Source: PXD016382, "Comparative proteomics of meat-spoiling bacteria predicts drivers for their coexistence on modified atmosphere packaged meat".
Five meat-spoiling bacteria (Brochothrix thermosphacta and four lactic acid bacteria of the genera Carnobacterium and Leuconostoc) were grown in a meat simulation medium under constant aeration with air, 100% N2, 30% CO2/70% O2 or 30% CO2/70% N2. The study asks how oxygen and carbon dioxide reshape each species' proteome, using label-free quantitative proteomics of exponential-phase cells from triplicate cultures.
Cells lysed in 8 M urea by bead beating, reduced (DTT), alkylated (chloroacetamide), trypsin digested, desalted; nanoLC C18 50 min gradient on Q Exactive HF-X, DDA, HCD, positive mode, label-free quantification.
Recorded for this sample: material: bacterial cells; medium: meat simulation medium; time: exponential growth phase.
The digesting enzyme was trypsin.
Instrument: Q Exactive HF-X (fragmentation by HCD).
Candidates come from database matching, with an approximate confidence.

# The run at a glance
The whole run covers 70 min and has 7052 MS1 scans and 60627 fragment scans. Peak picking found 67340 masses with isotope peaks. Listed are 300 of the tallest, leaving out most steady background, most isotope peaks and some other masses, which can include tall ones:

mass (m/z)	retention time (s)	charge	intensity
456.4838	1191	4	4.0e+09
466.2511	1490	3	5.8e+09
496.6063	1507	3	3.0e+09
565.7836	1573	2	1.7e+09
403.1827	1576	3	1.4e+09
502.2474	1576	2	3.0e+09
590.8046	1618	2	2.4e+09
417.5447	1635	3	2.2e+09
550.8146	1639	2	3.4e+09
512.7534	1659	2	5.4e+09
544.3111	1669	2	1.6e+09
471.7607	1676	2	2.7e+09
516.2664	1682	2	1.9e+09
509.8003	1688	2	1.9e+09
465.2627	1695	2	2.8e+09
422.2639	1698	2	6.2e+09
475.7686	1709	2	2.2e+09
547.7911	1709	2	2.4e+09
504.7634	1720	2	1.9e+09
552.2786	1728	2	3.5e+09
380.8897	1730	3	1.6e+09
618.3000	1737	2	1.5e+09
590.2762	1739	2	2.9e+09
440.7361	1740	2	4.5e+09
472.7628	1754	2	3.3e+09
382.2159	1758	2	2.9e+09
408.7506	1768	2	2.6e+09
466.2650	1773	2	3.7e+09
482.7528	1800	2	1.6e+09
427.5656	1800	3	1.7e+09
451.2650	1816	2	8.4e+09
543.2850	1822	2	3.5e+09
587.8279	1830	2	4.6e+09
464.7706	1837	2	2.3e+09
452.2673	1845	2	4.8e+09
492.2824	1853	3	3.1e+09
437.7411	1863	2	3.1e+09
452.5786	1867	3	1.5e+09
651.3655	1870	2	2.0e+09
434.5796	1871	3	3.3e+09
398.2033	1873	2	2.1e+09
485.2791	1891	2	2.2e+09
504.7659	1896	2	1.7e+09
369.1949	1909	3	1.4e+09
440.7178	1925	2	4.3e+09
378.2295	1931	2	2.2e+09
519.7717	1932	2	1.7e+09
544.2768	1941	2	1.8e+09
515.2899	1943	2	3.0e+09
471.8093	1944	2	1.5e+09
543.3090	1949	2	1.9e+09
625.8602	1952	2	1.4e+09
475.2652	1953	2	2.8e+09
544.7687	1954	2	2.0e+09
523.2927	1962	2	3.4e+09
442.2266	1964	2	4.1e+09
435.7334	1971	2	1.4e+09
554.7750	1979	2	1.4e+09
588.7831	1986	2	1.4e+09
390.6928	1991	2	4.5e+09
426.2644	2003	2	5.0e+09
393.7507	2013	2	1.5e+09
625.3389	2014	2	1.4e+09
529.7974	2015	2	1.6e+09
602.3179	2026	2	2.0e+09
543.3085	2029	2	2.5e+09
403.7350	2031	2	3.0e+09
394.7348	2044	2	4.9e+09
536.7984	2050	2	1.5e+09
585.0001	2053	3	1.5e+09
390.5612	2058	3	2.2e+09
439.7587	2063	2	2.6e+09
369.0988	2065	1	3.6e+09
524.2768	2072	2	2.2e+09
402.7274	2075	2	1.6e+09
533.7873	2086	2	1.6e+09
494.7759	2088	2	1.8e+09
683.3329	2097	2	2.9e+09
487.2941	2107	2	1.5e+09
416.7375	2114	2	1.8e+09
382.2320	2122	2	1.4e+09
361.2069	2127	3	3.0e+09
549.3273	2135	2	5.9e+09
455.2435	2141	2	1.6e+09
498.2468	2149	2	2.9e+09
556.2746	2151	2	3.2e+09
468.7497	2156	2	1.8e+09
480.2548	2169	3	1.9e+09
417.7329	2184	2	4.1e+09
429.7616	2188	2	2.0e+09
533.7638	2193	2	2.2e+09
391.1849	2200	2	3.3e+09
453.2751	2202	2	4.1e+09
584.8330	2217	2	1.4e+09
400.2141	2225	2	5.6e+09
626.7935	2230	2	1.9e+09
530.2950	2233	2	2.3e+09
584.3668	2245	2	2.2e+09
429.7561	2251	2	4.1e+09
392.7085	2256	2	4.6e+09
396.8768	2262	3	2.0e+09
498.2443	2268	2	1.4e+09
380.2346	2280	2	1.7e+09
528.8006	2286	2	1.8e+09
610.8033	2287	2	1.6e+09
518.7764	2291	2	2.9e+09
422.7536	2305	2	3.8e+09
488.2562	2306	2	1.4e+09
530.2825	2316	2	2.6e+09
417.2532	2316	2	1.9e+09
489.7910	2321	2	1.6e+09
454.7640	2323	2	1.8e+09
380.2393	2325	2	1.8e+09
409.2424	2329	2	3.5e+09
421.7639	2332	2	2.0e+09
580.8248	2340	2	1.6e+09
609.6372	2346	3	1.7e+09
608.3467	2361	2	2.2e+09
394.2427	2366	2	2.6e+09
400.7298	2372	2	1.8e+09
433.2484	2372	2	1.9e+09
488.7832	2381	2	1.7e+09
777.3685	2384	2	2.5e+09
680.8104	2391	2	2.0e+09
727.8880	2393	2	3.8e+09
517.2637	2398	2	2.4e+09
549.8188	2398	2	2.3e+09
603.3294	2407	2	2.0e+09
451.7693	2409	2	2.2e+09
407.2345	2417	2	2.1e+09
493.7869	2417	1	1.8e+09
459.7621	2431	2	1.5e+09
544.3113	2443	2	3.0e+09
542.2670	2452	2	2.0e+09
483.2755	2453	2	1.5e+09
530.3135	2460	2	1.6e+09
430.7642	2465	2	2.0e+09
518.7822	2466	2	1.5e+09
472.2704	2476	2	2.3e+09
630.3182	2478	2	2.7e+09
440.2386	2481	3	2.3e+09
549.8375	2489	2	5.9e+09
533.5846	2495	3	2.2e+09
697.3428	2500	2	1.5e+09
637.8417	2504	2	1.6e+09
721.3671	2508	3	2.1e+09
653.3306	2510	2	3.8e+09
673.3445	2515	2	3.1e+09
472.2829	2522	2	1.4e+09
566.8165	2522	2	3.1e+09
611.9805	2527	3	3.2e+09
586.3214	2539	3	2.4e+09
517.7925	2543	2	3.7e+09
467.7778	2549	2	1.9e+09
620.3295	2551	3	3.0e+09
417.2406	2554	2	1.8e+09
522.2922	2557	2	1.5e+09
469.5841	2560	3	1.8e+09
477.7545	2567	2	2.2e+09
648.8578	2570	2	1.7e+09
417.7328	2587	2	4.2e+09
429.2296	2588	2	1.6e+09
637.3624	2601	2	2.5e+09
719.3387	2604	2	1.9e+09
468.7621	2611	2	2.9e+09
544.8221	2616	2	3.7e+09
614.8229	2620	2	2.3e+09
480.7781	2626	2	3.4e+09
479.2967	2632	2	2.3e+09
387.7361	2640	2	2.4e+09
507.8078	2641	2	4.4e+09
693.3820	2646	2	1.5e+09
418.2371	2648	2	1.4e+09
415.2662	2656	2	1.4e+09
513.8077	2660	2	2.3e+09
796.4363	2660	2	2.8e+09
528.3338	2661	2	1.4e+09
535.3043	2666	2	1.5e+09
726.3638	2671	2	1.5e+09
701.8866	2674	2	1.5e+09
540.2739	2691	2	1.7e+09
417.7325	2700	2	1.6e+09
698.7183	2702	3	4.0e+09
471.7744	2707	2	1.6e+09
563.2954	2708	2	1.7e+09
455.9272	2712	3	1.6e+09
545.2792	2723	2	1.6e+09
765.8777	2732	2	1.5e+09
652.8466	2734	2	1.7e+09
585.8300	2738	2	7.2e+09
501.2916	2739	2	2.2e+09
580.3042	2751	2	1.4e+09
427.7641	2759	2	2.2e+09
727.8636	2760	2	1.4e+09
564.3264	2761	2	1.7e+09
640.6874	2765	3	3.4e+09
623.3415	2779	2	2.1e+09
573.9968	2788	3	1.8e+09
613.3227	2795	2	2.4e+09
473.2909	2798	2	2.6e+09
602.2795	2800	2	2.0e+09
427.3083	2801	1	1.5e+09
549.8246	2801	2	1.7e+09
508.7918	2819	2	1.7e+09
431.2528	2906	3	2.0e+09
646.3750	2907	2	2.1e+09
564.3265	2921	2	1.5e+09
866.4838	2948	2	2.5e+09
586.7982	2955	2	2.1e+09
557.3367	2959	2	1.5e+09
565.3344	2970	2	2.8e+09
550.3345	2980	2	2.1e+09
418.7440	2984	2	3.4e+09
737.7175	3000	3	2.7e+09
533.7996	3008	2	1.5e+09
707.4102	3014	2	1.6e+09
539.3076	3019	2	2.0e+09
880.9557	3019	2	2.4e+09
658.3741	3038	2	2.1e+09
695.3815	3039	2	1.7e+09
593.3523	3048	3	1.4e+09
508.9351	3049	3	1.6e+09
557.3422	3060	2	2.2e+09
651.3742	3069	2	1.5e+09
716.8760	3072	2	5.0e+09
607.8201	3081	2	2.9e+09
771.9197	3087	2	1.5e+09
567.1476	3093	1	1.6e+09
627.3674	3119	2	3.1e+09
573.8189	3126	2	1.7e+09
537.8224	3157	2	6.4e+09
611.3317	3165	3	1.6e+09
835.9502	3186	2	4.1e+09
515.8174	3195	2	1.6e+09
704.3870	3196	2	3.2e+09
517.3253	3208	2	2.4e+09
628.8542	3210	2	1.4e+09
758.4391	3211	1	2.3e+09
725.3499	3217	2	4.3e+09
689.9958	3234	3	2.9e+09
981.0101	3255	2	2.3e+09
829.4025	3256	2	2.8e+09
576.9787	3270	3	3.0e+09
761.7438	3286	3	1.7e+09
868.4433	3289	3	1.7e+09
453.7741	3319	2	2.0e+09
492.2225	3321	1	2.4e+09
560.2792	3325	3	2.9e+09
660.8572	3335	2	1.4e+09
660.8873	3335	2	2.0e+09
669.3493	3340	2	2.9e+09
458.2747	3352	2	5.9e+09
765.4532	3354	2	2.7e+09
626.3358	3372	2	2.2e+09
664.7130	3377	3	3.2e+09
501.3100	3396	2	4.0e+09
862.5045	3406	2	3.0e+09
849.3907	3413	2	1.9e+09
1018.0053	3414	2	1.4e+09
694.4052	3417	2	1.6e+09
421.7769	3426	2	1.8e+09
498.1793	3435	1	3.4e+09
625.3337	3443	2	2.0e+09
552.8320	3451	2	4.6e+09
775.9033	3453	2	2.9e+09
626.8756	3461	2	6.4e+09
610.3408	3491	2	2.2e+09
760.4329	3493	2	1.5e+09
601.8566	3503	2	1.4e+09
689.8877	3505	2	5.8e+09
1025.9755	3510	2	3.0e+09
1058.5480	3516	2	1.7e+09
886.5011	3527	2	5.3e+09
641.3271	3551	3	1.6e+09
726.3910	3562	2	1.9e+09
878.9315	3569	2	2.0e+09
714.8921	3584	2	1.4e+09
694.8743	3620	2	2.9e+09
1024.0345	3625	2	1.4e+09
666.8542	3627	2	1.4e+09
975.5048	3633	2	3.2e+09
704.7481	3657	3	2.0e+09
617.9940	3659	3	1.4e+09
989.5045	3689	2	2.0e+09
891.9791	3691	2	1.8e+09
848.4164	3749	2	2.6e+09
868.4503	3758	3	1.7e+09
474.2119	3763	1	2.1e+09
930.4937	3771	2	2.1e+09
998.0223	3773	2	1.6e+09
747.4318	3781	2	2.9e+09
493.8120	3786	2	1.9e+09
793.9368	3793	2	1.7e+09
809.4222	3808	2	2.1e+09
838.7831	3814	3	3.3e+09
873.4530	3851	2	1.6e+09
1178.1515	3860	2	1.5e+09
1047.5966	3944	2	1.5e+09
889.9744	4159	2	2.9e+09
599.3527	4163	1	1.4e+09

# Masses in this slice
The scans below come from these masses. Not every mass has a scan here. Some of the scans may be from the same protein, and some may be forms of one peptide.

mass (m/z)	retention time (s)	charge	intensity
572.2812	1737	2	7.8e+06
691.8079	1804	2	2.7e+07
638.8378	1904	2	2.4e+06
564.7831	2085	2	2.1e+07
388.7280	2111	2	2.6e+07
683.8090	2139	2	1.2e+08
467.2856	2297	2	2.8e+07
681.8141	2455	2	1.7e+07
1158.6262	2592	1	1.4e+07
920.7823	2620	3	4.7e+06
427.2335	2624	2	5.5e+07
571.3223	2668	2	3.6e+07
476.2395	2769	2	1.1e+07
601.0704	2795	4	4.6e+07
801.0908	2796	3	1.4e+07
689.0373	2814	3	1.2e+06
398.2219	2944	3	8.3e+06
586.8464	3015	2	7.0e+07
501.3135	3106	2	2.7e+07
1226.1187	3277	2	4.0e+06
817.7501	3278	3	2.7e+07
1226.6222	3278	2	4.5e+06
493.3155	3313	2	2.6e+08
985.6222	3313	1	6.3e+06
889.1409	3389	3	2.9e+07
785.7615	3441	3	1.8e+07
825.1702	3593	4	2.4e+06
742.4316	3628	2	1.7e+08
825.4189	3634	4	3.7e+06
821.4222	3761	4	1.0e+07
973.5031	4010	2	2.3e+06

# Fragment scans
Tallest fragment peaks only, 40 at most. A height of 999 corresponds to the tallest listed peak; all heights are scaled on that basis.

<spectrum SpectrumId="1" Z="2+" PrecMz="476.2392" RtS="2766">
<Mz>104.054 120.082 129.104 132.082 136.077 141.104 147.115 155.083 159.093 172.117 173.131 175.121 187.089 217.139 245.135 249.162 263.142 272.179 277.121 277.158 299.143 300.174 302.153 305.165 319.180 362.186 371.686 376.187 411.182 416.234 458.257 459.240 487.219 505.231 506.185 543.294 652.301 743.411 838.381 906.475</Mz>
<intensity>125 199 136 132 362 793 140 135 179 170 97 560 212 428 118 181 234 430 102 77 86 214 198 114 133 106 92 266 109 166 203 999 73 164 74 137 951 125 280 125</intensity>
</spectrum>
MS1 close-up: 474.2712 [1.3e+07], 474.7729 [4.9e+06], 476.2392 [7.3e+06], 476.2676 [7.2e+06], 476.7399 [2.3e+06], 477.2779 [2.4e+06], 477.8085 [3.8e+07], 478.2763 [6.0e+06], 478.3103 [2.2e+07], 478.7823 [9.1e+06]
Match: LWFENDK
Confidence: 99%
Peak annotations:
| m/z | ion |
|---|---|
| 652.301 | y5 |
| 272.179 | a2 |
| 838.381 | y6 |
| 376.187 | y3 |
| 300.174 | b2 |
| 120.082 | imm F |
| 159.093 | imm W |
| 505.231 | y4 |
| 147.115 | y1 |
| 129.104 | y1-H2O |
| 411.182 | y6-NH3 2+ |
| 487.219 | y4-H2O |

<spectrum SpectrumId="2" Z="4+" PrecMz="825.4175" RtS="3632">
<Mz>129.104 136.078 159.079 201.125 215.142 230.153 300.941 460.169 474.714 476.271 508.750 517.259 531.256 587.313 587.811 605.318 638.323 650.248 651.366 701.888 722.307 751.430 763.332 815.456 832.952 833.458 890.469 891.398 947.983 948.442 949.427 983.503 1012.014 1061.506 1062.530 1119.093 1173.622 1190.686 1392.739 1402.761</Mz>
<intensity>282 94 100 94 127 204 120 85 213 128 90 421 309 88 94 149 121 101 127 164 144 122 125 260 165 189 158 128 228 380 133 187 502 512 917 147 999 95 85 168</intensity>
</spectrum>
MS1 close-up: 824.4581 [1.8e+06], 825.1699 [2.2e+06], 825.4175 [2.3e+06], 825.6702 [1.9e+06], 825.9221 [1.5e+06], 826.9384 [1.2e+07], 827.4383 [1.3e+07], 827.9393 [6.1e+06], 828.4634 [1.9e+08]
Match: SGDM(ox)DKIQGLITGADDYVTKPFNPLEVMAR picked at isotope +1
Confidence: 99%
Peak annotations:
| m/z | ion |
|---|---|
| 1173.622 | y10 |
| 1062.530 | y19 2+ |
| 1061.506 | b10 |
| 1012.014 | y18 2+ |
| 948.442 | b18 2+ |
| 531.256 | b10 2+ |
| 815.456 | y7 |
| 947.983 | y16 2+ |
| 474.714 | b9 2+ |
| 230.153 | internal TK |
| 833.458 | y14 2+ isotope |
| 983.503 | y17 2+ |
| 1402.761 | y12 |
| 832.952 | y14 2+ |
| 701.888 | y12 2+ |
| 890.469 | y15 2+ |
| 605.318 | y5 |
| 891.398 | b8 |
| 476.271 | y4 |
| 651.366 | y11 2+ |
| 215.142 | internal IT |
| 763.332 | b7 |
| 751.430 | y13 2+ |
| 638.323 | b12 2+ |
| 650.248 | b6 |
| 159.079 | internal TG |
| 587.811 | y10 2+ isotope |
| 136.078 | imm Y |
| 201.125 | internal VT |
| 587.313 | y10 2+ |

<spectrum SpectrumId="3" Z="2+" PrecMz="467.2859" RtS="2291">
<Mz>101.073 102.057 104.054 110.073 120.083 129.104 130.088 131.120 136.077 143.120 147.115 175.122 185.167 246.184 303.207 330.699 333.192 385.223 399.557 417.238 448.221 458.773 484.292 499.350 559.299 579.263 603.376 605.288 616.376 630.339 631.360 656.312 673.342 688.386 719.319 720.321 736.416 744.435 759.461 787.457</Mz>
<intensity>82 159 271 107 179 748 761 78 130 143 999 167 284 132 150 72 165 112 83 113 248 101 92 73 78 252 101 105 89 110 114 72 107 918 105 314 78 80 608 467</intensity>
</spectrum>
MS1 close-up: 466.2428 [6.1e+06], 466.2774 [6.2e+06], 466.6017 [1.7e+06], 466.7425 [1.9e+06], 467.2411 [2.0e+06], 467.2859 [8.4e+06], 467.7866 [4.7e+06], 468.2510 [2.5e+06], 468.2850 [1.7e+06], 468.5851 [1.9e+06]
Match: IRDVFGVK
Confidence: 99%
Peak annotations:
| m/z | ion |
|---|---|
| 147.115 | y1 |
| 688.386 | b6 |
| 130.088 | y1-NH3 |
| 129.104 | y1-H2O |
| 759.461 | a7 |
| 787.457 | b7 |
| 120.083 | imm F |
| 303.207 | y3 |
| 246.184 | y2 |
| 631.360 | b5 |
| 385.223 | b3 |
| 458.773 | prec-NH3 2+ |
| 484.292 | b4 |

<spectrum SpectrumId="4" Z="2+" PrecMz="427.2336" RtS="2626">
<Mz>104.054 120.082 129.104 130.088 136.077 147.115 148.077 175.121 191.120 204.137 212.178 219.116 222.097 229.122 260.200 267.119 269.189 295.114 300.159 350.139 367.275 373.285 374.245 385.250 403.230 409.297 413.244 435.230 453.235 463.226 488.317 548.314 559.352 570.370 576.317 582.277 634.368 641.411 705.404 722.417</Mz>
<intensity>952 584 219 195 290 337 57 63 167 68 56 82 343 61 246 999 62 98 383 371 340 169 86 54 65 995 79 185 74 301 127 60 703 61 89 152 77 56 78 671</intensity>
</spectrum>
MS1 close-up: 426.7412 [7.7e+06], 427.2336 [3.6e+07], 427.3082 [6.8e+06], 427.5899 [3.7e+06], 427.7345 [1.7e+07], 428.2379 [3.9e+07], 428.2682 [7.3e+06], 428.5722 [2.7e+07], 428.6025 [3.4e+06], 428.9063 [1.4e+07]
Match: MYADLIK
Confidence: 98%
Peak annotations:
| m/z | ion |
|---|---|
| 267.119 | a2 |
| 104.054 | imm M |
| 559.352 | y5 |
| 722.417 | y6 |
| 300.159 | internal ADL |
| 350.139 | internal YAD |
| 147.115 | y1 |
| 463.226 | internal YADL |
| 136.077 | imm Y |
| 260.200 | y2 |
| 129.104 | y1-H2O |
| 130.088 | y1-NH3 |
| 373.285 | y3 |
| 488.317 | y4 |
| 295.114 | b2 |
| 413.244 | internal ADLI |
| 229.122 | internal DL |

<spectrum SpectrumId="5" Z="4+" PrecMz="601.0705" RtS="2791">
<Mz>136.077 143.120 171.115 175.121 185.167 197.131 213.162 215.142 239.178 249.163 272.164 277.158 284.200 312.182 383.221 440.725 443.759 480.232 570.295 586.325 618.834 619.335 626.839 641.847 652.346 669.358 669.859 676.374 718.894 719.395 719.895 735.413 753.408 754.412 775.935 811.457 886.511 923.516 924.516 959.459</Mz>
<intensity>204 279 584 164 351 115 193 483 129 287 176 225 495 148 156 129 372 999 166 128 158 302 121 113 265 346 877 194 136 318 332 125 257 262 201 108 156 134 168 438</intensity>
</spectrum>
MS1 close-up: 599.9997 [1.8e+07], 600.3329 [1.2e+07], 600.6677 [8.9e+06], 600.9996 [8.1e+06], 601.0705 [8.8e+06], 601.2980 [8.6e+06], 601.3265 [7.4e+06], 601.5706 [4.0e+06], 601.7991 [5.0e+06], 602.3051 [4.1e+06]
Match: YLAESGDPVGLQIGDPHQVIHR
Confidence: 90%
Peak annotations:
| m/z | ion |
|---|---|
| 443.759 | y7 2+ |
| 249.163 | a2 |
| 277.158 | b2 |
| 136.077 | imm Y |
| 775.935 | y14-H2O 2+ |
| 175.121 | y1 |
| 886.511 | y7 |
| 312.182 | y2 |
| 586.325 | y10 2+ |
| 735.413 | y13 2+ |
| 641.847 | y11-NH3 2+ |

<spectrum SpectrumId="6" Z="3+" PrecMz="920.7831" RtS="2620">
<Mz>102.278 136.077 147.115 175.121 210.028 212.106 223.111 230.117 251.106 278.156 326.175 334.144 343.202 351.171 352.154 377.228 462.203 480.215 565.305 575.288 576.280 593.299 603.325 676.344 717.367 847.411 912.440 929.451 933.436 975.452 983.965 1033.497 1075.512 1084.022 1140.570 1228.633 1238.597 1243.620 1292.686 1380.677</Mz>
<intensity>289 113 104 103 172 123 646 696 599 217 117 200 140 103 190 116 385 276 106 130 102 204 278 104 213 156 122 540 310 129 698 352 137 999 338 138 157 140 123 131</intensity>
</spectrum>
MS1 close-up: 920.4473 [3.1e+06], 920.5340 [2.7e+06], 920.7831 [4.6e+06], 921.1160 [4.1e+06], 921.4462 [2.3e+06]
Match: SYTQITVTGDNAQHSNLPDNPEVMK picked at isotope +1
Confidence: 99%
Peak annotations:
| m/z | ion |
|---|---|
| 1084.022 | y20 2+ |
| 983.965 | y18 2+ |
| 230.117 | internal TQ |
| 223.111 | a2 |
| 251.106 | b2 |
| 929.451 | y8 |
| 462.203 | b4-H2O |
| 1033.497 | y19 2+ |
| 1140.570 | y21 2+ |
| 933.436 | y17 2+ |
| 603.325 | y5 |
| 480.215 | b4 |
| 278.156 | y2 |
| 717.367 | y6 |
| 593.299 | b5 |
| 334.144 | b3-H2O |
| 352.154 | b3 |
| 847.411 | y15 2+ |
| 1243.620 | y11 |
| 343.202 | internal TQI |
| 1075.512 | y20-NH3 2+ |
| 1380.677 | y12 |
| 575.288 | b5-H2O |
| 975.452 | y18-NH3 2+ |
| 212.106 | internal NP |
| 326.175 | internal LPD |
| 377.228 | y3 |
| 136.077 | imm Y |
| 565.305 | a5 |
| 147.115 | y1 |
| 676.344 | b6-H2O |
| 576.280 | b5-NH3 |

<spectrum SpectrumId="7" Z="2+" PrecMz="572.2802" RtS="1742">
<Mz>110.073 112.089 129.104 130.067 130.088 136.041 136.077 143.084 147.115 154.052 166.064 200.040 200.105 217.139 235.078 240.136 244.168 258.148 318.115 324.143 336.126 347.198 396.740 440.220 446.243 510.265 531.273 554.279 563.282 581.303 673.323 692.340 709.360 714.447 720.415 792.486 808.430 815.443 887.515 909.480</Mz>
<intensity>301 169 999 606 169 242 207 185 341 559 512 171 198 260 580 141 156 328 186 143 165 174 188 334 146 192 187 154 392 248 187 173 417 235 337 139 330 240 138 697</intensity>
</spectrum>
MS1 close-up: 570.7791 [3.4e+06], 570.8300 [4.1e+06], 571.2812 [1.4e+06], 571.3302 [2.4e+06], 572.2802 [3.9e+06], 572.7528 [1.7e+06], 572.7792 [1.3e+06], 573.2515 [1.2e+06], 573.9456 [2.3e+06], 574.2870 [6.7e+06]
Match: SM(ox)TVQAYAEK
Confidence: 99%
Peak annotations:
| m/z | ion |
|---|---|
| 129.104 | y1-H2O |
| 909.480 | y8 |
| 235.078 | b2 |
| 709.360 | y6 |
| 147.115 | y1 |
| 808.430 | y7 |
| 258.148 | y2-H2O |
| 581.303 | y5 |
| 136.077 | imm Y |
| 510.265 | y4 |
| 318.115 | b3-H2O |
| 347.198 | y3 |
| 692.340 | y6-NH3 |
| 130.088 | y1-NH3 |
| 336.126 | b3 |
| 446.243 | y8-H2O 2+ |

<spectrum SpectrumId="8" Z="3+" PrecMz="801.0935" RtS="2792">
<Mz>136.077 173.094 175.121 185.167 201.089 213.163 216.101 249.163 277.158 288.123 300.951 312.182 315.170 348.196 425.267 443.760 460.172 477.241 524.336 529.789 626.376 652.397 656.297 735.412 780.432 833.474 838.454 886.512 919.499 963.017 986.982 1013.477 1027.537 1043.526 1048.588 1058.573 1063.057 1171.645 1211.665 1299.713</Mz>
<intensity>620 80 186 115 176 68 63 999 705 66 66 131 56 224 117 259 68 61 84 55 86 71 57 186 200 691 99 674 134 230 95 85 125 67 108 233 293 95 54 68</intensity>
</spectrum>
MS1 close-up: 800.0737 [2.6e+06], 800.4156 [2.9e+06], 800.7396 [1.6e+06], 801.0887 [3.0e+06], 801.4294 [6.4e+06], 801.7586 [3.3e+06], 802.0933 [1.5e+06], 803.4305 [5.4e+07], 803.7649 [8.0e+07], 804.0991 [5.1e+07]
The same neutral mass as scan 5, at another charge and at about the same time. The peaks in common include that scan's b2, y1, y2, y7, y7 2+ and y13 2+.
Match: YLAESGDPVGLQIGDPHQVIHR
Confidence: 99%
Peak annotations:
| m/z | ion |
|---|---|
| 249.163 | a2 |
| 277.158 | b2 |
| 833.474 | y15 2+ |
| 886.512 | y7 |
| 136.077 | imm Y |
| 1063.057 | y20 2+ |
| 443.760 | y7 2+ |
| 963.017 | y18 2+ |
| 348.196 | b3 |
| 175.121 | y1 |
| 735.412 | y13 2+ |
| 201.089 | internal AE |
| 919.499 | y17 2+ |
| 312.182 | y2 |
| 1027.537 | y19 2+ |
| 425.267 | y3 |
| 185.167 | internal VI-CO |
| 1171.645 | y10 |
| 524.336 | y4 |
| 173.094 | internal AE-CO |
| 652.397 | y5 |
| 213.163 | internal VI |
| 1299.713 | y11 |
| 288.123 | internal AES |
| 477.241 | b4 |
| 529.789 | y9 2+ |

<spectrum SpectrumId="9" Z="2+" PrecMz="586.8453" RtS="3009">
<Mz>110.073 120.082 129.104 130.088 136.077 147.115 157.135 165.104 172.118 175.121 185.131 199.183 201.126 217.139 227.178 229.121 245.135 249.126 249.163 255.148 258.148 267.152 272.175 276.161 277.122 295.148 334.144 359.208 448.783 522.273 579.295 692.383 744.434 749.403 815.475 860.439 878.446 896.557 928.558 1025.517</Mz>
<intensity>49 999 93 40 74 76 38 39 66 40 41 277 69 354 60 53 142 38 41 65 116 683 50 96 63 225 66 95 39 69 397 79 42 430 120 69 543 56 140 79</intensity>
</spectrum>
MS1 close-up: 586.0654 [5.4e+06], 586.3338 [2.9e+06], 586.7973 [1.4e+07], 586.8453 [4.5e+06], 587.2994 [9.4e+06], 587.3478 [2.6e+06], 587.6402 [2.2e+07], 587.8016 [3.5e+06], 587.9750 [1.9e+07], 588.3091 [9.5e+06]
Match: MIIAQDLIQK
Confidence: 90%
Peak annotations:
| m/z | ion |
|---|---|
| 217.139 | a2 |
| 245.135 | b2 |
| 928.558 | y8 |
| 815.475 | y7 |
| 258.148 | y2-NH3 |
| 129.104 | y1-H2O |
| 147.115 | y1 |
| 744.434 | y6 |
| 130.088 | y1-NH3 |
Looks chimeric with: FFEGLGYSPR, charge 2, m/z 586.80; its peaks: y1 175.121, y2 272.175, b2 295.148, y3 359.208, y4 522.273, y5 579.295, y6 692.383, y7 749.403, y8 878.446, y9 1025.517

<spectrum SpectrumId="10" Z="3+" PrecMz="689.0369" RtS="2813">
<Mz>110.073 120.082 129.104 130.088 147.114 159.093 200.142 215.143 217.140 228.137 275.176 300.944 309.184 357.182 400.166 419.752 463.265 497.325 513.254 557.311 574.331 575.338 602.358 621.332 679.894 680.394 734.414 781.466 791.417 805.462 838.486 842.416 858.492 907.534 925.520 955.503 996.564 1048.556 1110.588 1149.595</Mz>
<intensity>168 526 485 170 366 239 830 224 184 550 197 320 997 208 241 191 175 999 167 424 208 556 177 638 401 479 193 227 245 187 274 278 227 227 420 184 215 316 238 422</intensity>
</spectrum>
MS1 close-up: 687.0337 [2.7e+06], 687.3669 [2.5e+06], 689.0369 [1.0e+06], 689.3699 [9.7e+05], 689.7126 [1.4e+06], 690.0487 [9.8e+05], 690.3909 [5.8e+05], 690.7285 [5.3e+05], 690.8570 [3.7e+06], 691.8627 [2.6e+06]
Match: FDHLLSEINASGPTHSVLK
Confidence: 99%
Peak annotations:
| m/z | ion |
|---|---|
| 120.082 | imm F |
| 129.104 | y1-H2O |
| 925.520 | y9 |
| 147.114 | y1 |
| 842.416 | b7 |
| 838.486 | y8 |
| 400.166 | b3 |
| 1110.588 | y11 |
| 781.466 | y7 |
| 215.143 | y4-NH3 2+ |
| 996.564 | y10 |
| 357.182 | internal EIN |
| 419.752 | y8 2+ |
| 955.503 | b8 |
| 463.265 | y9 2+ |
| 130.088 | y1-NH3 |
| 110.073 | imm H |
| 513.254 | b4 |

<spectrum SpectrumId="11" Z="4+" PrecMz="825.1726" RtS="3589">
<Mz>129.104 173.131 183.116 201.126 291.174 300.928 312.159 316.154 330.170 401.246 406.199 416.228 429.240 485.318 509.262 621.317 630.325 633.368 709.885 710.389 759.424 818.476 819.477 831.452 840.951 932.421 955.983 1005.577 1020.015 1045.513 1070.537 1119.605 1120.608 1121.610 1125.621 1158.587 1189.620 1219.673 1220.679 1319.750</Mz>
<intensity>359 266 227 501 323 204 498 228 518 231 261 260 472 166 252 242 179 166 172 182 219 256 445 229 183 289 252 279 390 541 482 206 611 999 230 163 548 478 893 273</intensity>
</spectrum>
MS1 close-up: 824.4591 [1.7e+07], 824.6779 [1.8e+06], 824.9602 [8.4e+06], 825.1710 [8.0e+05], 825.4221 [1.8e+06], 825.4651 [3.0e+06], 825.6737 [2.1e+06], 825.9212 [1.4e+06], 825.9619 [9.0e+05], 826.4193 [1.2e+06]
Match: SGDMDKIQGLITGADDYVTKPFNPLEVM(ox)AR
Confidence: 90%
Peak annotations:
| m/z | ion |
|---|---|
| 1189.620 | y10 |
| 1045.513 | b10 |
| 1070.537 | y19 2+ |
| 1020.015 | y18 2+ |
| 932.421 | b9 |
| 416.228 | y7 2+ |
| 955.983 | y16 2+ |
| 621.317 | b12-H2O 2+ |
| 1125.621 | y10-CH4SO |
| 831.452 | y7 |
| 759.424 | y13 2+ |
| 840.951 | y14 2+ |
| 710.389 | y12 2+ isotope |
| 630.325 | b12 2+ |
| 709.885 | y12 2+ |
| 1158.587 | b11 |
Looks chimeric with: LSEVVDSVSVLLSGDK, charge 2, m/z 823.96; its peaks: b2 201.126, b3 330.170, y4 406.199, b4 429.240, y8 818.476, y11 1119.605

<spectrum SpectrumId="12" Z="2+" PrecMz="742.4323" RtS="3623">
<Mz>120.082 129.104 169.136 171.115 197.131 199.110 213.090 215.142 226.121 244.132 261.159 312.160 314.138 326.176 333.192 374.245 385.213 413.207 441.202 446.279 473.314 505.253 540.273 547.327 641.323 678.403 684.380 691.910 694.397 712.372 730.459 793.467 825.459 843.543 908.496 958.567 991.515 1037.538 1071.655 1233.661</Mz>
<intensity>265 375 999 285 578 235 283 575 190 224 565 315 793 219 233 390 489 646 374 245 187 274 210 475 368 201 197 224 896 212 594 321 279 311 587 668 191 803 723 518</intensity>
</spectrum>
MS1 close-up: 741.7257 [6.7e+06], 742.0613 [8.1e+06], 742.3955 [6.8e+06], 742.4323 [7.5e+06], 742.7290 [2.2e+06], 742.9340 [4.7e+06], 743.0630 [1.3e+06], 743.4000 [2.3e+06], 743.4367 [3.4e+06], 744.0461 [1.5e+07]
Match: TPDVLDIGSLVINK
Confidence: 99%
Peak annotations:
| m/z | ion |
|---|---|
| 314.138 | b3 |
| 1071.655 | y10 |
| 958.567 | y9 |
| 413.207 | b4 |
| 730.459 | y7 |
| 261.159 | y2 |
| 385.213 | a4 |
| 374.245 | y3 |
| 129.104 | y1-H2O |
| 641.323 | b6 |
| 312.160 | internal PDV |
| 843.543 | y8 |
| 171.115 | a2 |
| 199.110 | b2 |
| 244.132 | y2-NH3 |
| 691.910 | y13 2+ |
| 540.273 | internal PDVLD |
| 473.314 | y4 |

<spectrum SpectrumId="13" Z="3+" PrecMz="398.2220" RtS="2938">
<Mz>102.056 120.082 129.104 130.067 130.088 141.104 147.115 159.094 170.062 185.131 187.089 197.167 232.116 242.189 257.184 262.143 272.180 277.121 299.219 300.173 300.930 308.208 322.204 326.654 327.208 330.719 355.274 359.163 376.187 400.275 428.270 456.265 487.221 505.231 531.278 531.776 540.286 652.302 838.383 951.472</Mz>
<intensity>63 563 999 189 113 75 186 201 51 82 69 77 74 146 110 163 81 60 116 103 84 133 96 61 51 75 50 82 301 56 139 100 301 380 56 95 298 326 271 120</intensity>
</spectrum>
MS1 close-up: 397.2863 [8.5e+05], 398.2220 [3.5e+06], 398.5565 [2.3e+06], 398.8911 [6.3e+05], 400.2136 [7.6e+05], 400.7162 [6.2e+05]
Relative to scan 1, this peptide measures about 241.18 Da heavier. The peaks in common include scan 1's y1, y3, y4, y5 and y6.
Match: IKLWFENDK
Confidence: 99%
Peak annotations:
| m/z | ion |
|---|---|
| 129.104 | y1-H2O |
| 120.082 | imm F |
| 505.231 | y4 |
| 652.302 | y5 |
| 376.187 | y3 |
| 487.221 | y4-H2O |
| 540.286 | y8 2+ |
| 838.383 | y6 |
| 159.094 | imm W |
| 147.115 | y1 |
| 262.143 | y2 |
| 242.189 | b2 |
| 428.270 | internal KLW |
| 951.472 | y7 |
| 130.088 | y1-NH3 |
| 300.173 | internal LW |
| 531.776 | y8-NH3 2+ |
| 359.163 | y3-NH3 |
| 272.180 | internal LW-CO |
| 102.056 | imm E |
| 326.654 | y5 2+ |
| 277.121 | internal FE |
| 531.278 | y8-H2O 2+ |
| 355.274 | b3 |

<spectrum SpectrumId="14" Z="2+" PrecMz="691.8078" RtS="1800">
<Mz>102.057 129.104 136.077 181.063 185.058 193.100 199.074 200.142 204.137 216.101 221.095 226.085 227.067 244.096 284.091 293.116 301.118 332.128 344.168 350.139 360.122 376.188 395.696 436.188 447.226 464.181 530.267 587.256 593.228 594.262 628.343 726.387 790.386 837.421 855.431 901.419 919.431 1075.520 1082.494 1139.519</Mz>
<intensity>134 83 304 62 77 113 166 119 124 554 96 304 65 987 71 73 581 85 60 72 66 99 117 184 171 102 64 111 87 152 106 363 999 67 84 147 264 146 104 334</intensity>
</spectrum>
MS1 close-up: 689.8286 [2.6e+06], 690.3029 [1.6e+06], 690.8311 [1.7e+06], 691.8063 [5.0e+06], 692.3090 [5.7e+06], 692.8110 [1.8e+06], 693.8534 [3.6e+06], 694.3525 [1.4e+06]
Match: NEGYEPVM(ox)AGDGK
Confidence: 99%
Peak annotations:
| m/z | ion |
|---|---|
| 790.386 | y8 |
| 244.096 | b2 |
| 301.118 | b3 |
| 216.101 | a2 |
| 726.387 | y8-CH4SO |
| 1139.519 | y11 |
| 136.077 | imm Y |
| 226.085 | b2-H2O |
| 919.431 | y9 |
| 436.188 | a4 |
| 447.226 | y5 |
| 594.262 | y6 |
| 901.419 | y9-H2O |
| 1075.520 | y11-CH4SO |
| 102.057 | imm E |
| 204.137 | y2 |
| 395.696 | y8 2+ |
| 193.100 | internal GY-CO |
| 587.256 | internal PVM(ox)AGD |
| 1082.494 | y10 |
| 464.181 | b4 |
| 376.188 | y4 |
| 221.095 | internal GY |
| 593.228 | b5 |
| 332.128 | internal EGY-H2O |
| 855.431 | y9-CH4SO |
| 129.104 | y1-H2O |
| 293.116 | internal YE |
| 350.139 | internal EGY |
| 284.091 | b3-NH3 |
| 227.067 | b2-NH3 |
| 530.267 | y6-CH4SO |
| 344.168 | internal PVM(ox) |

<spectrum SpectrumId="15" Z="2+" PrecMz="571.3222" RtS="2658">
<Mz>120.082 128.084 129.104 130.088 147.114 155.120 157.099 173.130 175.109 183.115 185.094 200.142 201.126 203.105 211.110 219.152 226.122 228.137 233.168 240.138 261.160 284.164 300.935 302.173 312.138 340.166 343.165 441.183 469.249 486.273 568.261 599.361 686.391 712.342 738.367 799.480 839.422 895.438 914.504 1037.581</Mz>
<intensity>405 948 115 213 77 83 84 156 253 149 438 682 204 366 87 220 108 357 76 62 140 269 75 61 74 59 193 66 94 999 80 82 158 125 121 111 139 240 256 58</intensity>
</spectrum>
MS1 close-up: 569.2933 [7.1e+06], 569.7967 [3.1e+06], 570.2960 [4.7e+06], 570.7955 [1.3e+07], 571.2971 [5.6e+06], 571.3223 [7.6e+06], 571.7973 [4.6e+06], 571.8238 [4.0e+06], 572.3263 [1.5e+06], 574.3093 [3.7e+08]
Match: NLDLSIPQNK
Confidence: 99%
Peak annotations:
| m/z | ion |
|---|---|
| 486.273 | y4 |
| 200.142 | a2 |
| 228.137 | b2 |
| 914.504 | y8 |
| 130.088 | y1-NH3 |
| 201.126 | internal LS |
| 343.165 | b3 |
| 686.391 | y6 |
| 173.130 | internal LS-CO |
| 183.115 | internal LS-H2O |
| 261.160 | y2 |
| 129.104 | y1-H2O |
| 799.480 | y7 |
| 226.122 | internal PQ |
| 469.249 | y4-NH3 |
| 211.110 | b2-NH3 |
| 599.361 | y5 |
| 147.114 | y1 |
| 340.166 | internal PQN |

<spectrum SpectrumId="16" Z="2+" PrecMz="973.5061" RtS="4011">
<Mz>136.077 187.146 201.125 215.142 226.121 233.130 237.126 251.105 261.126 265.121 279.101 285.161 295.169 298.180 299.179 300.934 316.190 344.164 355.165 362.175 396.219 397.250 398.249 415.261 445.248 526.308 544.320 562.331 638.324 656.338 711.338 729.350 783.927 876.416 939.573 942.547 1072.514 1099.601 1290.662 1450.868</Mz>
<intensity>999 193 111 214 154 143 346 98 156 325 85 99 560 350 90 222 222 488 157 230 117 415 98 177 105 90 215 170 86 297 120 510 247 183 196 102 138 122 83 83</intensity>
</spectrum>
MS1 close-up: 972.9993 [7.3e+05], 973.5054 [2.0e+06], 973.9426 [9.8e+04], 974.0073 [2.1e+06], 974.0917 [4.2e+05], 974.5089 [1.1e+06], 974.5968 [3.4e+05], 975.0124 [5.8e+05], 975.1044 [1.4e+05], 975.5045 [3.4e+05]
Match: TLTVFPTSINTDPYTYL
Confidence: 90%
Peak annotations:
| m/z | ion |
|---|---|
| 136.077 | imm Y |
| 295.169 | y2 |
| 344.164 | internal PYT-H2O |
| 397.250 | b4-H2O |
| 298.180 | b3-H2O |
| 237.126 | internal YT-CO |
| 265.121 | internal YT |
| 656.338 | y5 |
| 362.175 | internal PYT |
| 316.190 | b3 |
| 544.320 | b5-H2O |
| 215.142 | b2 |
| 187.146 | a2 |
| 415.261 | b4 |
| 562.331 | b5 |
| 261.126 | internal PY |
| 233.130 | internal PY-CO |
| 396.219 | y3 |
| 201.125 | internal TV |
| 445.248 | internal TVFP |
| 942.547 | b9-H2O |
| 638.324 | y5-H2O |

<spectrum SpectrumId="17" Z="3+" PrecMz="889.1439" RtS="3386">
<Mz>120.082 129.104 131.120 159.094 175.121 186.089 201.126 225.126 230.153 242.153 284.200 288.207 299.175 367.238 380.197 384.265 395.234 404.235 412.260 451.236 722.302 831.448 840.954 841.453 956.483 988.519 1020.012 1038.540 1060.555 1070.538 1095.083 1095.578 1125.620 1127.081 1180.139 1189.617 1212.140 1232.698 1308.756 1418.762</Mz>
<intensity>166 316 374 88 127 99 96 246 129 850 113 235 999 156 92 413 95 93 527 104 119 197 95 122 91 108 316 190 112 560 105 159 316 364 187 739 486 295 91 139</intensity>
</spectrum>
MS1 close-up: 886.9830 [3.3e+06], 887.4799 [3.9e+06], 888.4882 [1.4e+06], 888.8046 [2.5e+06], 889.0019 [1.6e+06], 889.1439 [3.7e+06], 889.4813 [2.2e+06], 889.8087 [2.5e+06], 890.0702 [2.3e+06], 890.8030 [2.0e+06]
Match: IQGLITGADDYVTKPFNPLEVM(ox)AR picked at isotope +1
Confidence: 85%
Peak annotations:
| m/z | ion |
|---|---|
| 299.175 | b3 |
| 242.153 | b2 |
| 1189.617 | y10 |
| 1070.538 | y19 2+ |
| 412.260 | b4 |
| 1212.140 | y22 2+ |
| 384.265 | a4 |
| 1127.081 | y20 2+ |
| 1125.620 | y10-CH4SO |
| 1020.012 | y18 2+ |
| 225.126 | b2-NH3 |
| 831.448 | y7 |
| 1038.540 | y19-CH4SO 2+ |
| 1180.139 | y22-CH4SO 2+ |
| 120.082 | imm F |
| 1095.578 | y20-CH4SO 2+ isotope |
| 1418.762 | y12 |
| 230.153 | internal TK |
| 175.121 | y1 |
| 841.453 | y14 2+ isotope |
| 284.200 | internal GLI |
| 1095.083 | y20-CH4SO 2+ |
| 186.089 | internal QG |
| 201.126 | internal VT |
| 395.234 | b4-NH3 |
| 840.954 | y14 2+ |

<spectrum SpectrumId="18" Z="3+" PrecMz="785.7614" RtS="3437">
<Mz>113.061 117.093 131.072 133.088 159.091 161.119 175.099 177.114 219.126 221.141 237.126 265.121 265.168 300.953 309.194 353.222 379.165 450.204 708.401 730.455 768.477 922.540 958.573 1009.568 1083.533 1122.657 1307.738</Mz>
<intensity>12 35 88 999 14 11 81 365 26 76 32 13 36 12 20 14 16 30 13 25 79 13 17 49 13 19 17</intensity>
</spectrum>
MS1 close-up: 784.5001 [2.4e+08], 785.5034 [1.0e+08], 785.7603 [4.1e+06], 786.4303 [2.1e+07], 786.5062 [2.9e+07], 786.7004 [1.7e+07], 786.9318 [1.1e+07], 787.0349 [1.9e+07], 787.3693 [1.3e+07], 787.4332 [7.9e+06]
Match: AENSVQDKTPDVLDIGSLVINK
Confidence: 60%
Peak annotations:
| m/z | ion |
|---|---|
| 730.455 | y7 |
| 958.573 | y9 |

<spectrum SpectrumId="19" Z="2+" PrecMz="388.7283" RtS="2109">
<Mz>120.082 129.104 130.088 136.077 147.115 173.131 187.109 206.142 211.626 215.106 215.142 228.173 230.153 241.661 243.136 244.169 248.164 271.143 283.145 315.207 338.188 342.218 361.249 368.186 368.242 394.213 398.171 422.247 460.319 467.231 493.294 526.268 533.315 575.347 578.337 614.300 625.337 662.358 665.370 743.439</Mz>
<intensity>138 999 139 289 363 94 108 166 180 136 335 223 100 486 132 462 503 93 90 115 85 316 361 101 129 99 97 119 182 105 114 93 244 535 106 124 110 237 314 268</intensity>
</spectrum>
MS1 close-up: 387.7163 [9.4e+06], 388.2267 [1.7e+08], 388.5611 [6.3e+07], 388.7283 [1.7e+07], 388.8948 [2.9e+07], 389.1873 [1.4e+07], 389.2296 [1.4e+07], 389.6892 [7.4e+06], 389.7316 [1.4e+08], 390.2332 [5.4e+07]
Match: IEAFAPK picked at isotope +1
Confidence: 98%
Peak annotations:
| m/z | ion |
|---|---|
| 129.104 | y1-H2O |
| 244.169 | y2 |
| 147.115 | y1 |
| 215.142 | a2 |
| 533.315 | y5 |
| 662.358 | y6 |
| 130.088 | y1-NH3 |
| 120.082 | imm F |
| 243.136 | b2 |
| 315.207 | y3 |

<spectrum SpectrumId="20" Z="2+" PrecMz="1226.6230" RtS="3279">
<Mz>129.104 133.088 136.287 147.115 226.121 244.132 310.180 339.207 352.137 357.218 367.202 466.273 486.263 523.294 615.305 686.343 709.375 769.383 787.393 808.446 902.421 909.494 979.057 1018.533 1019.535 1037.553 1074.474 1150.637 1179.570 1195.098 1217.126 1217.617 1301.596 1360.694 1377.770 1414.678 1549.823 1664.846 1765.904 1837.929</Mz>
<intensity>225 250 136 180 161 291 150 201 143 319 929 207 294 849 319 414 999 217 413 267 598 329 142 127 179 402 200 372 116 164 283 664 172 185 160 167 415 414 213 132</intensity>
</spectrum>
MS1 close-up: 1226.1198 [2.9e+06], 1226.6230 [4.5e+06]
Match: DKIEEATN(deam)GDQVIQTVWGVGYK picked at isotope +1
Confidence: 90%
Peak annotations:
| m/z | ion |
|---|---|
| 709.375 | y6 |
| 367.202 | y3 |
| 523.294 | y5 |
| 1217.617 | prec-NH3 2+ |
| 902.421 | b8 |
| 1549.823 | y14 |
| 686.343 | b6 |
| 1664.846 | y15 |
| 787.393 | b7 |
| 1037.553 | y9 |
| 1150.637 | y10 |
| 909.494 | y8 |
| 615.305 | b5 |
| 357.218 | b3 |
| 486.263 | b4 |
| 244.132 | b2 |
| 1217.126 | prec-H2O 2+ |
| 808.446 | y7 |
| 129.104 | y1-H2O |
| 769.383 | b7-H2O |
| 1765.904 | y16 |
| 466.273 | y4 |
| 339.207 | b3-H2O |
| 1074.474 | b10 |
| 147.115 | y1 |
| 1019.535 | y9-H2O |
| 1301.596 | b12 |
| 1414.678 | b13 |
| 226.121 | b2-H2O |
| 1377.770 | y12 |
| 310.180 | y2 |

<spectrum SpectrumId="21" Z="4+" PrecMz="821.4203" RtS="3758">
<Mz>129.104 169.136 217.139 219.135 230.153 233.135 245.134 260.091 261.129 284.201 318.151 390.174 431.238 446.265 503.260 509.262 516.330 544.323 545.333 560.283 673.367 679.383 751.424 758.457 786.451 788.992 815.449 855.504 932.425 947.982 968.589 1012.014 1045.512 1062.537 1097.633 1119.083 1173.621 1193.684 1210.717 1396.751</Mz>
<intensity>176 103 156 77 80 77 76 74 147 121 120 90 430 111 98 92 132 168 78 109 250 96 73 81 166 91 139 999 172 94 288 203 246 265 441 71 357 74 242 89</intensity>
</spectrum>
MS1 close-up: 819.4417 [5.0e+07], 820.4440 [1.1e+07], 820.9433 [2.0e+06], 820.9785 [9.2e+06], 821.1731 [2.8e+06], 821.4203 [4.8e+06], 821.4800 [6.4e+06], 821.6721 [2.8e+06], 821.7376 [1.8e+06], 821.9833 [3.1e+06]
Match: SGDMDKIQGLITGADDYVTKPFNPLEVMAR picked at isotope +1
Confidence: 90%
Peak annotations:
| m/z | ion |
|---|---|
| 1173.621 | y10 |
| 1062.537 | y19 2+ |
| 1045.512 | b10 |
| 1012.014 | y18 2+ |
| 932.425 | b9 |
| 815.449 | y7 |
| 284.201 | internal GLI |
| 947.982 | y16 2+ |
| 260.091 | b3 |
| 751.424 | y13 2+ |
| 1119.083 | y20 2+ |

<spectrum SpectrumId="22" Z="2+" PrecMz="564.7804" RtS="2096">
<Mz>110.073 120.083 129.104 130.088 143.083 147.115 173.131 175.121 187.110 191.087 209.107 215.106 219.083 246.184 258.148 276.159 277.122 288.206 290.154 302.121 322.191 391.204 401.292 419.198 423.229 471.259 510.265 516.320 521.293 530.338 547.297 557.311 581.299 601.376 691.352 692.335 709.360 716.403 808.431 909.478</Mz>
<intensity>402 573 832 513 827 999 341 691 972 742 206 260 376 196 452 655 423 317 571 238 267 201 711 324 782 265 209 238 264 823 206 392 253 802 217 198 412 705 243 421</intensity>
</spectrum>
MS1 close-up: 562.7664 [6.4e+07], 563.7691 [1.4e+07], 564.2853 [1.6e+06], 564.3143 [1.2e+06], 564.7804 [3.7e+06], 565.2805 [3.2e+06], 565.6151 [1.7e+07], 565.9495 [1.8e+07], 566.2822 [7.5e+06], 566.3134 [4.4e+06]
Match: SMTVQAYAEK picked at isotope +1
Confidence: 99%
Peak annotations:
| m/z | ion |
|---|---|
| 147.115 | y1 |
| 129.104 | y1-H2O |
| 191.087 | a2 |
| 276.159 | y2 |
| 130.088 | y1-NH3 |
| 258.148 | y2-H2O |
| 909.478 | y8 |
| 709.360 | y6 |
| 219.083 | b2 |
| 419.198 | b4 |
| 581.299 | y5 |
| 808.431 | y7 |
| 302.121 | b3-H2O |
| 691.352 | y6-H2O |
| 510.265 | y4 |
| 391.204 | a4 |
| 692.335 | y6-NH3 |

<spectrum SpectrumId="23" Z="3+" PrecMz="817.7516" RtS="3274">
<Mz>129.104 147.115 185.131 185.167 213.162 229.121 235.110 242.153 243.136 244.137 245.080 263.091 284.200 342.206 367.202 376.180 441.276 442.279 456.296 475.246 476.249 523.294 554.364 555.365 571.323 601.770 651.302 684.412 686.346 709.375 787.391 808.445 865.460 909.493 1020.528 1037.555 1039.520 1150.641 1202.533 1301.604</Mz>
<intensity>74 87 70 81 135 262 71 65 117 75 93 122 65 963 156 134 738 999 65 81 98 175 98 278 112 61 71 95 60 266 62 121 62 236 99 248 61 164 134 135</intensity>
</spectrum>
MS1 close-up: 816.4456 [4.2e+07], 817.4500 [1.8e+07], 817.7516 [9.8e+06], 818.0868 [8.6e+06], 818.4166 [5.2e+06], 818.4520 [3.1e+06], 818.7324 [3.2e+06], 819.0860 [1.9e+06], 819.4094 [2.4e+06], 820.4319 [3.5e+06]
Match: DKIEEATN(deam)GDQVIQTVWGVGYK
Confidence: 90%
Peak annotations:
| m/z | ion |
|---|---|
| 709.375 | y6 |
| 1037.555 | y9 |
| 909.493 | y8 |
| 523.294 | y5 |
| 1150.641 | y10 |
| 367.202 | y3 |
| 1301.604 | b12 |
| 1202.533 | b11 |
| 808.445 | y7 |
| 1020.528 | y9-NH3 |
| 147.115 | y1 |
| 129.104 | y1-H2O |
| 651.302 | b12 2+ |
| 787.391 | b7 |
| 601.770 | b11 2+ |
| 686.346 | b6 |

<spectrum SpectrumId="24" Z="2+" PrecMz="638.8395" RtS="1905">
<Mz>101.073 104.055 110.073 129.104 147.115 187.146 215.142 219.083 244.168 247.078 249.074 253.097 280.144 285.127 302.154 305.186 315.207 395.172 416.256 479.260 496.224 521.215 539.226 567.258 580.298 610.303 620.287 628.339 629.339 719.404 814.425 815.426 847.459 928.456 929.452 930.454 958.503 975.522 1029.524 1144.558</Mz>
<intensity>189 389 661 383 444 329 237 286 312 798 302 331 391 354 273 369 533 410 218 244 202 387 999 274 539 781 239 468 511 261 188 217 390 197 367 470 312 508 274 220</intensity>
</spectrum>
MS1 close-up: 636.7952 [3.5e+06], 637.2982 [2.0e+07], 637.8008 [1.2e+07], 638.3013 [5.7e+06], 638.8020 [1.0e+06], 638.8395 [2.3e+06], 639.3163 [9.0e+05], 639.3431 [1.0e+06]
Match: VW(ox)QQESVVSAK
Confidence: 75%
Peak annotations:
| m/z | ion |
|---|---|
| 580.298 | y10-H2O 2+ |
| 975.522 | y9 |
| 147.115 | y1 |
| 847.459 | y8 |
| 129.104 | y1-H2O |
| 305.186 | y3 |
| 958.503 | y9-NH3 |
| 302.154 | b2 |
| 719.404 | y7 |
| 479.260 | y9-H2O 2+ |
| 101.073 | imm Q |

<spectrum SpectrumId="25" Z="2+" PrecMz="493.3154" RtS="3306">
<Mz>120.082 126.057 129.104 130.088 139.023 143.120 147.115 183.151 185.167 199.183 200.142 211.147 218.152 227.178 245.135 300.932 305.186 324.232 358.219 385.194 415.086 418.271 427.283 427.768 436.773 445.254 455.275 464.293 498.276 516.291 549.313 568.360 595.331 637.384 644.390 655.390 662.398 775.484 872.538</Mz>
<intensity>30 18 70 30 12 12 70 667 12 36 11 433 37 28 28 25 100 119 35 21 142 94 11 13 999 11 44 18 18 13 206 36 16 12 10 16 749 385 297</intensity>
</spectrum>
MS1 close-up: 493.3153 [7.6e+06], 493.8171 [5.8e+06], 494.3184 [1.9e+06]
Match: IPILMLSAK
Confidence: 99%
Peak annotations:
| m/z | ion |
|---|---|
| 436.773 | y8 2+ |
| 662.398 | y6 |
| 183.151 | a2 |
| 211.147 | b2 |
| 775.484 | y7 |
| 872.538 | y8 |
| 549.313 | y5 |
| 324.232 | b3 |
| 305.186 | y3 |
| 418.271 | y4 |
| 129.104 | y1-H2O |
| 147.115 | y1 |
| 455.275 | internal PILM |
| 218.152 | y2 |
| 199.183 | internal IL-CO |
| 568.360 | b5 |
| 358.219 | internal ILM |
| 130.088 | y1-NH3 |
| 245.135 | internal LM |
| 227.178 | internal IL |
| 655.390 | internal PILMLS |
| 427.768 | y8-H2O 2+ |
| 445.254 | internal LMLS |
| 200.142 | y2-H2O |
| 644.390 | y6-H2O |

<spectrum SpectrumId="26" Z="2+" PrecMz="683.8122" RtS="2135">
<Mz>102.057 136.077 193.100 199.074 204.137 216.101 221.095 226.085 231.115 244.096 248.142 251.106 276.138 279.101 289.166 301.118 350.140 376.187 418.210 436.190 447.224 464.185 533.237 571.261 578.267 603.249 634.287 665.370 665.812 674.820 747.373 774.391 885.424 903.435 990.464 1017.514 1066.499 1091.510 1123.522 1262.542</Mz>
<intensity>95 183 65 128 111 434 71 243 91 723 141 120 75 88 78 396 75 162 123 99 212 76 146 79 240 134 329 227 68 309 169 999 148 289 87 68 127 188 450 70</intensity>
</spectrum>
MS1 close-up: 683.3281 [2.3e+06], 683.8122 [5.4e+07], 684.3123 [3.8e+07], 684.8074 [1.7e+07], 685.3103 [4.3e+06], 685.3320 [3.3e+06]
Against scan 14, the neutral mass is about 15.99 Da lighter. The peaks in common include that scan's b2, b3, b4, y2, y4 and y5. Moved by the same mass: scan 14's y6 to 578.267, y8 to 774.391, y9 to 903.435, y10 to 1066.499, y11 to 1123.522.
Match: NEGYEPVMAGDGK
Confidence: 99%
Peak annotations:
| m/z | ion |
|---|---|
| 774.391 | y8 |
| 244.096 | b2 |
| 1123.522 | y11 |
| 216.101 | a2 |
| 301.118 | b3 |
| 903.435 | y9 |
| 226.085 | b2-H2O |
| 578.267 | y6 |
| 447.224 | y5 |
| 136.077 | imm Y |
| 376.187 | y4 |
| 885.424 | y9-H2O |
| 1066.499 | y10 |
| 204.137 | y2 |
| 436.190 | a4 |
| 102.057 | imm E |
| 571.261 | internal PVMAGD |
| 464.185 | b4 |
| 350.140 | internal EGY |
| 221.095 | internal GY |
| 193.100 | internal GY-CO |

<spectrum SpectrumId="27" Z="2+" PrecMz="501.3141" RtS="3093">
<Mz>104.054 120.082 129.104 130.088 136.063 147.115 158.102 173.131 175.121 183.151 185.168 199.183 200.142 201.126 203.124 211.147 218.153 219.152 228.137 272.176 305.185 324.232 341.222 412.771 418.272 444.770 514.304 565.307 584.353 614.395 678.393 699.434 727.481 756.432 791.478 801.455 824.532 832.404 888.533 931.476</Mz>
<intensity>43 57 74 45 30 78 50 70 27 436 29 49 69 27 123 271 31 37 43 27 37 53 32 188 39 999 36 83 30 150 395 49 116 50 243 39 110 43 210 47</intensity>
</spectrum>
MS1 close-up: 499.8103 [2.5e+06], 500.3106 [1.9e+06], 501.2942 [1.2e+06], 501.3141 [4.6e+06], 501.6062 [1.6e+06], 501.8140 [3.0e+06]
Relative to scan 25, the neutral mass is about 16.00 Da heavier. The peaks in common include that scan's b2, b3, y1, y2, y3 and y4. Shifted by that mass: that scan's b5 to 584.353, y5 to 565.307, y6 to 678.393, y7 to 791.478, y8 to 888.533.
Match: IPILM(ox)LSAK
Confidence: 99%
Peak annotations:
| m/z | ion |
|---|---|
| 444.770 | y8 2+ |
| 183.151 | a2 |
| 678.393 | y6 |
| 211.147 | b2 |
| 791.478 | y7 |
| 888.533 | y8 |
| 412.771 | y8-CH4SO 2+ |
| 614.395 | y6-CH4SO |
| 727.481 | y7-CH4SO |
| 824.532 | y8-CH4SO |
| 565.307 | y5 |
| 147.115 | y1 |
| 129.104 | y1-H2O |
| 200.142 | y2-H2O |
| 324.232 | b3 |
| 130.088 | y1-NH3 |
| 104.054 | imm M |
| 418.272 | y4 |
| 305.185 | y3 |
| 218.153 | y2 |
| 584.353 | b5 |
| 201.126 | y2-NH3 |

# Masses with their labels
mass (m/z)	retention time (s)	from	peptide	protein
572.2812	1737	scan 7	SM(ox)TVQAYAEK	GTP cyclohydrolase 1 type 2 homolog (A0AB35G0B5)
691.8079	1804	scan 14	NEGYEPVM(ox)AGDGK	Response regulator transcription factor (A0AB35FYC8)
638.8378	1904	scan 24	VW(ox)QQESVVSAK (uncertain)	Response regulator transcription factor (A0AB35FYC8), if the peptide is right
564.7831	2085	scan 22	SMTVQAYAEK picked at isotope +1	GTP cyclohydrolase 1 type 2 homolog (A0AB35G0B5)
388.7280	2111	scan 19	IEAFAPK picked at isotope +1	GTP cyclohydrolase 1 type 2 homolog (A0AB35G0B5)
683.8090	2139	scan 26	NEGYEPVMAGDGK	Response regulator transcription factor (A0AB35FYC8)
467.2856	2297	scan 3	IRDVFGVK	GTP cyclohydrolase 1 type 2 homolog (A0AB35G0B5)
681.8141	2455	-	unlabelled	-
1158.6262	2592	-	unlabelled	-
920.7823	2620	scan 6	SYTQITVTGDNAQHSNLPDNPEVMK picked at isotope +1	Alpha/beta hydrolase (A0A9Q3SWV8)
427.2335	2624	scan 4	MYADLIK	GTP cyclohydrolase 1 type 2 homolog (A0AB35G0B5)
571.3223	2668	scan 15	NLDLSIPQNK	GTP cyclohydrolase 1 type 2 homolog (A0AB35G0B5)
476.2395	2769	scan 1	LWFENDK	GTP cyclohydrolase 1 type 2 homolog (A0AB35G0B5)
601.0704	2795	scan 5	YLAESGDPVGLQIGDPHQVIHR	GTP cyclohydrolase 1 type 2 homolog (A0AB35G0B5)
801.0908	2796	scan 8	YLAESGDPVGLQIGDPHQVIHR	GTP cyclohydrolase 1 type 2 homolog (A0AB35G0B5)
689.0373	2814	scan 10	FDHLLSEINASGPTHSVLK	Alpha/beta hydrolase (A0A9Q3SWV8)
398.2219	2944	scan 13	IKLWFENDK	GTP cyclohydrolase 1 type 2 homolog (A0AB35G0B5)
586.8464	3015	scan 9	MIIAQDLIQK	GTP cyclohydrolase 1 type 2 homolog (A0AB35G0B5)
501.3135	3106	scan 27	IPILM(ox)LSAK	Response regulator transcription factor (A0AB35FYC8)
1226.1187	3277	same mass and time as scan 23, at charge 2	DKIEEATN(deam)GDQVIQTVWGVGYK	Response regulator transcription factor (A0AB35FYC8)
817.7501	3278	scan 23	DKIEEATN(deam)GDQVIQTVWGVGYK	Response regulator transcription factor (A0AB35FYC8)
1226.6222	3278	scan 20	DKIEEATN(deam)GDQVIQTVWGVGYK picked at isotope +1	Response regulator transcription factor (A0AB35FYC8)
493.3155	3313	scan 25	IPILMLSAK	Response regulator transcription factor (A0AB35FYC8)
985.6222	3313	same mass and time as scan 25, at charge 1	IPILMLSAK	Response regulator transcription factor (A0AB35FYC8)
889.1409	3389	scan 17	IQGLITGADDYVTKPFNPLEVM(ox)AR picked at isotope +1	Response regulator transcription factor (A0AB35FYC8)
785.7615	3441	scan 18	AENSVQDKTPDVLDIGSLVINK (uncertain)	Response regulator transcription factor (A0AB35FYC8), if the peptide is right
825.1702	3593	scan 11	SGDMDKIQGLITGADDYVTKPFNPLEVM(ox)AR	Response regulator transcription factor (A0AB35FYC8)
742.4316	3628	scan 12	TPDVLDIGSLVINK	Response regulator transcription factor (A0AB35FYC8)
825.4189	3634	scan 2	SGDM(ox)DKIQGLITGADDYVTKPFNPLEVMAR picked at isotope +1	Response regulator transcription factor (A0AB35FYC8)
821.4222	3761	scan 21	SGDMDKIQGLITGADDYVTKPFNPLEVMAR picked at isotope +1	Response regulator transcription factor (A0AB35FYC8)
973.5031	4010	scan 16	TLTVFPTSINTDPYTYL	GTP cyclohydrolase 1 type 2 homolog (A0AB35G0B5)

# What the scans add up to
- Scans 1, 3, 4, 5, 7, 8, 9, 13, 15, 16, 19 and 22: 10 peptides of GTP cyclohydrolase 1 type 2 homolog (KII88_06235, A0AB35G0B5). These scans cover residues 1-39, 75-91, 145-162 and 239-264 of its 264 residues.
- Scans 2, 11, 12, 14, 17, 20, 21, 23, 25, 26 and 27: 6 peptides of Response regulator transcription factor (KII88_02660, A0AB35FYC8). These scans cover residues 22-34, 73-111, 127-140 and 204-225 of its 229 residues. Scans 18 and 24 may belong here too.
- Scans 6 and 10: 2 peptides of Alpha/beta hydrolase (KIJ12_08920, A0A9Q3SWV8). These scans cover residues 56-74 and 235-259 of its 275 residues.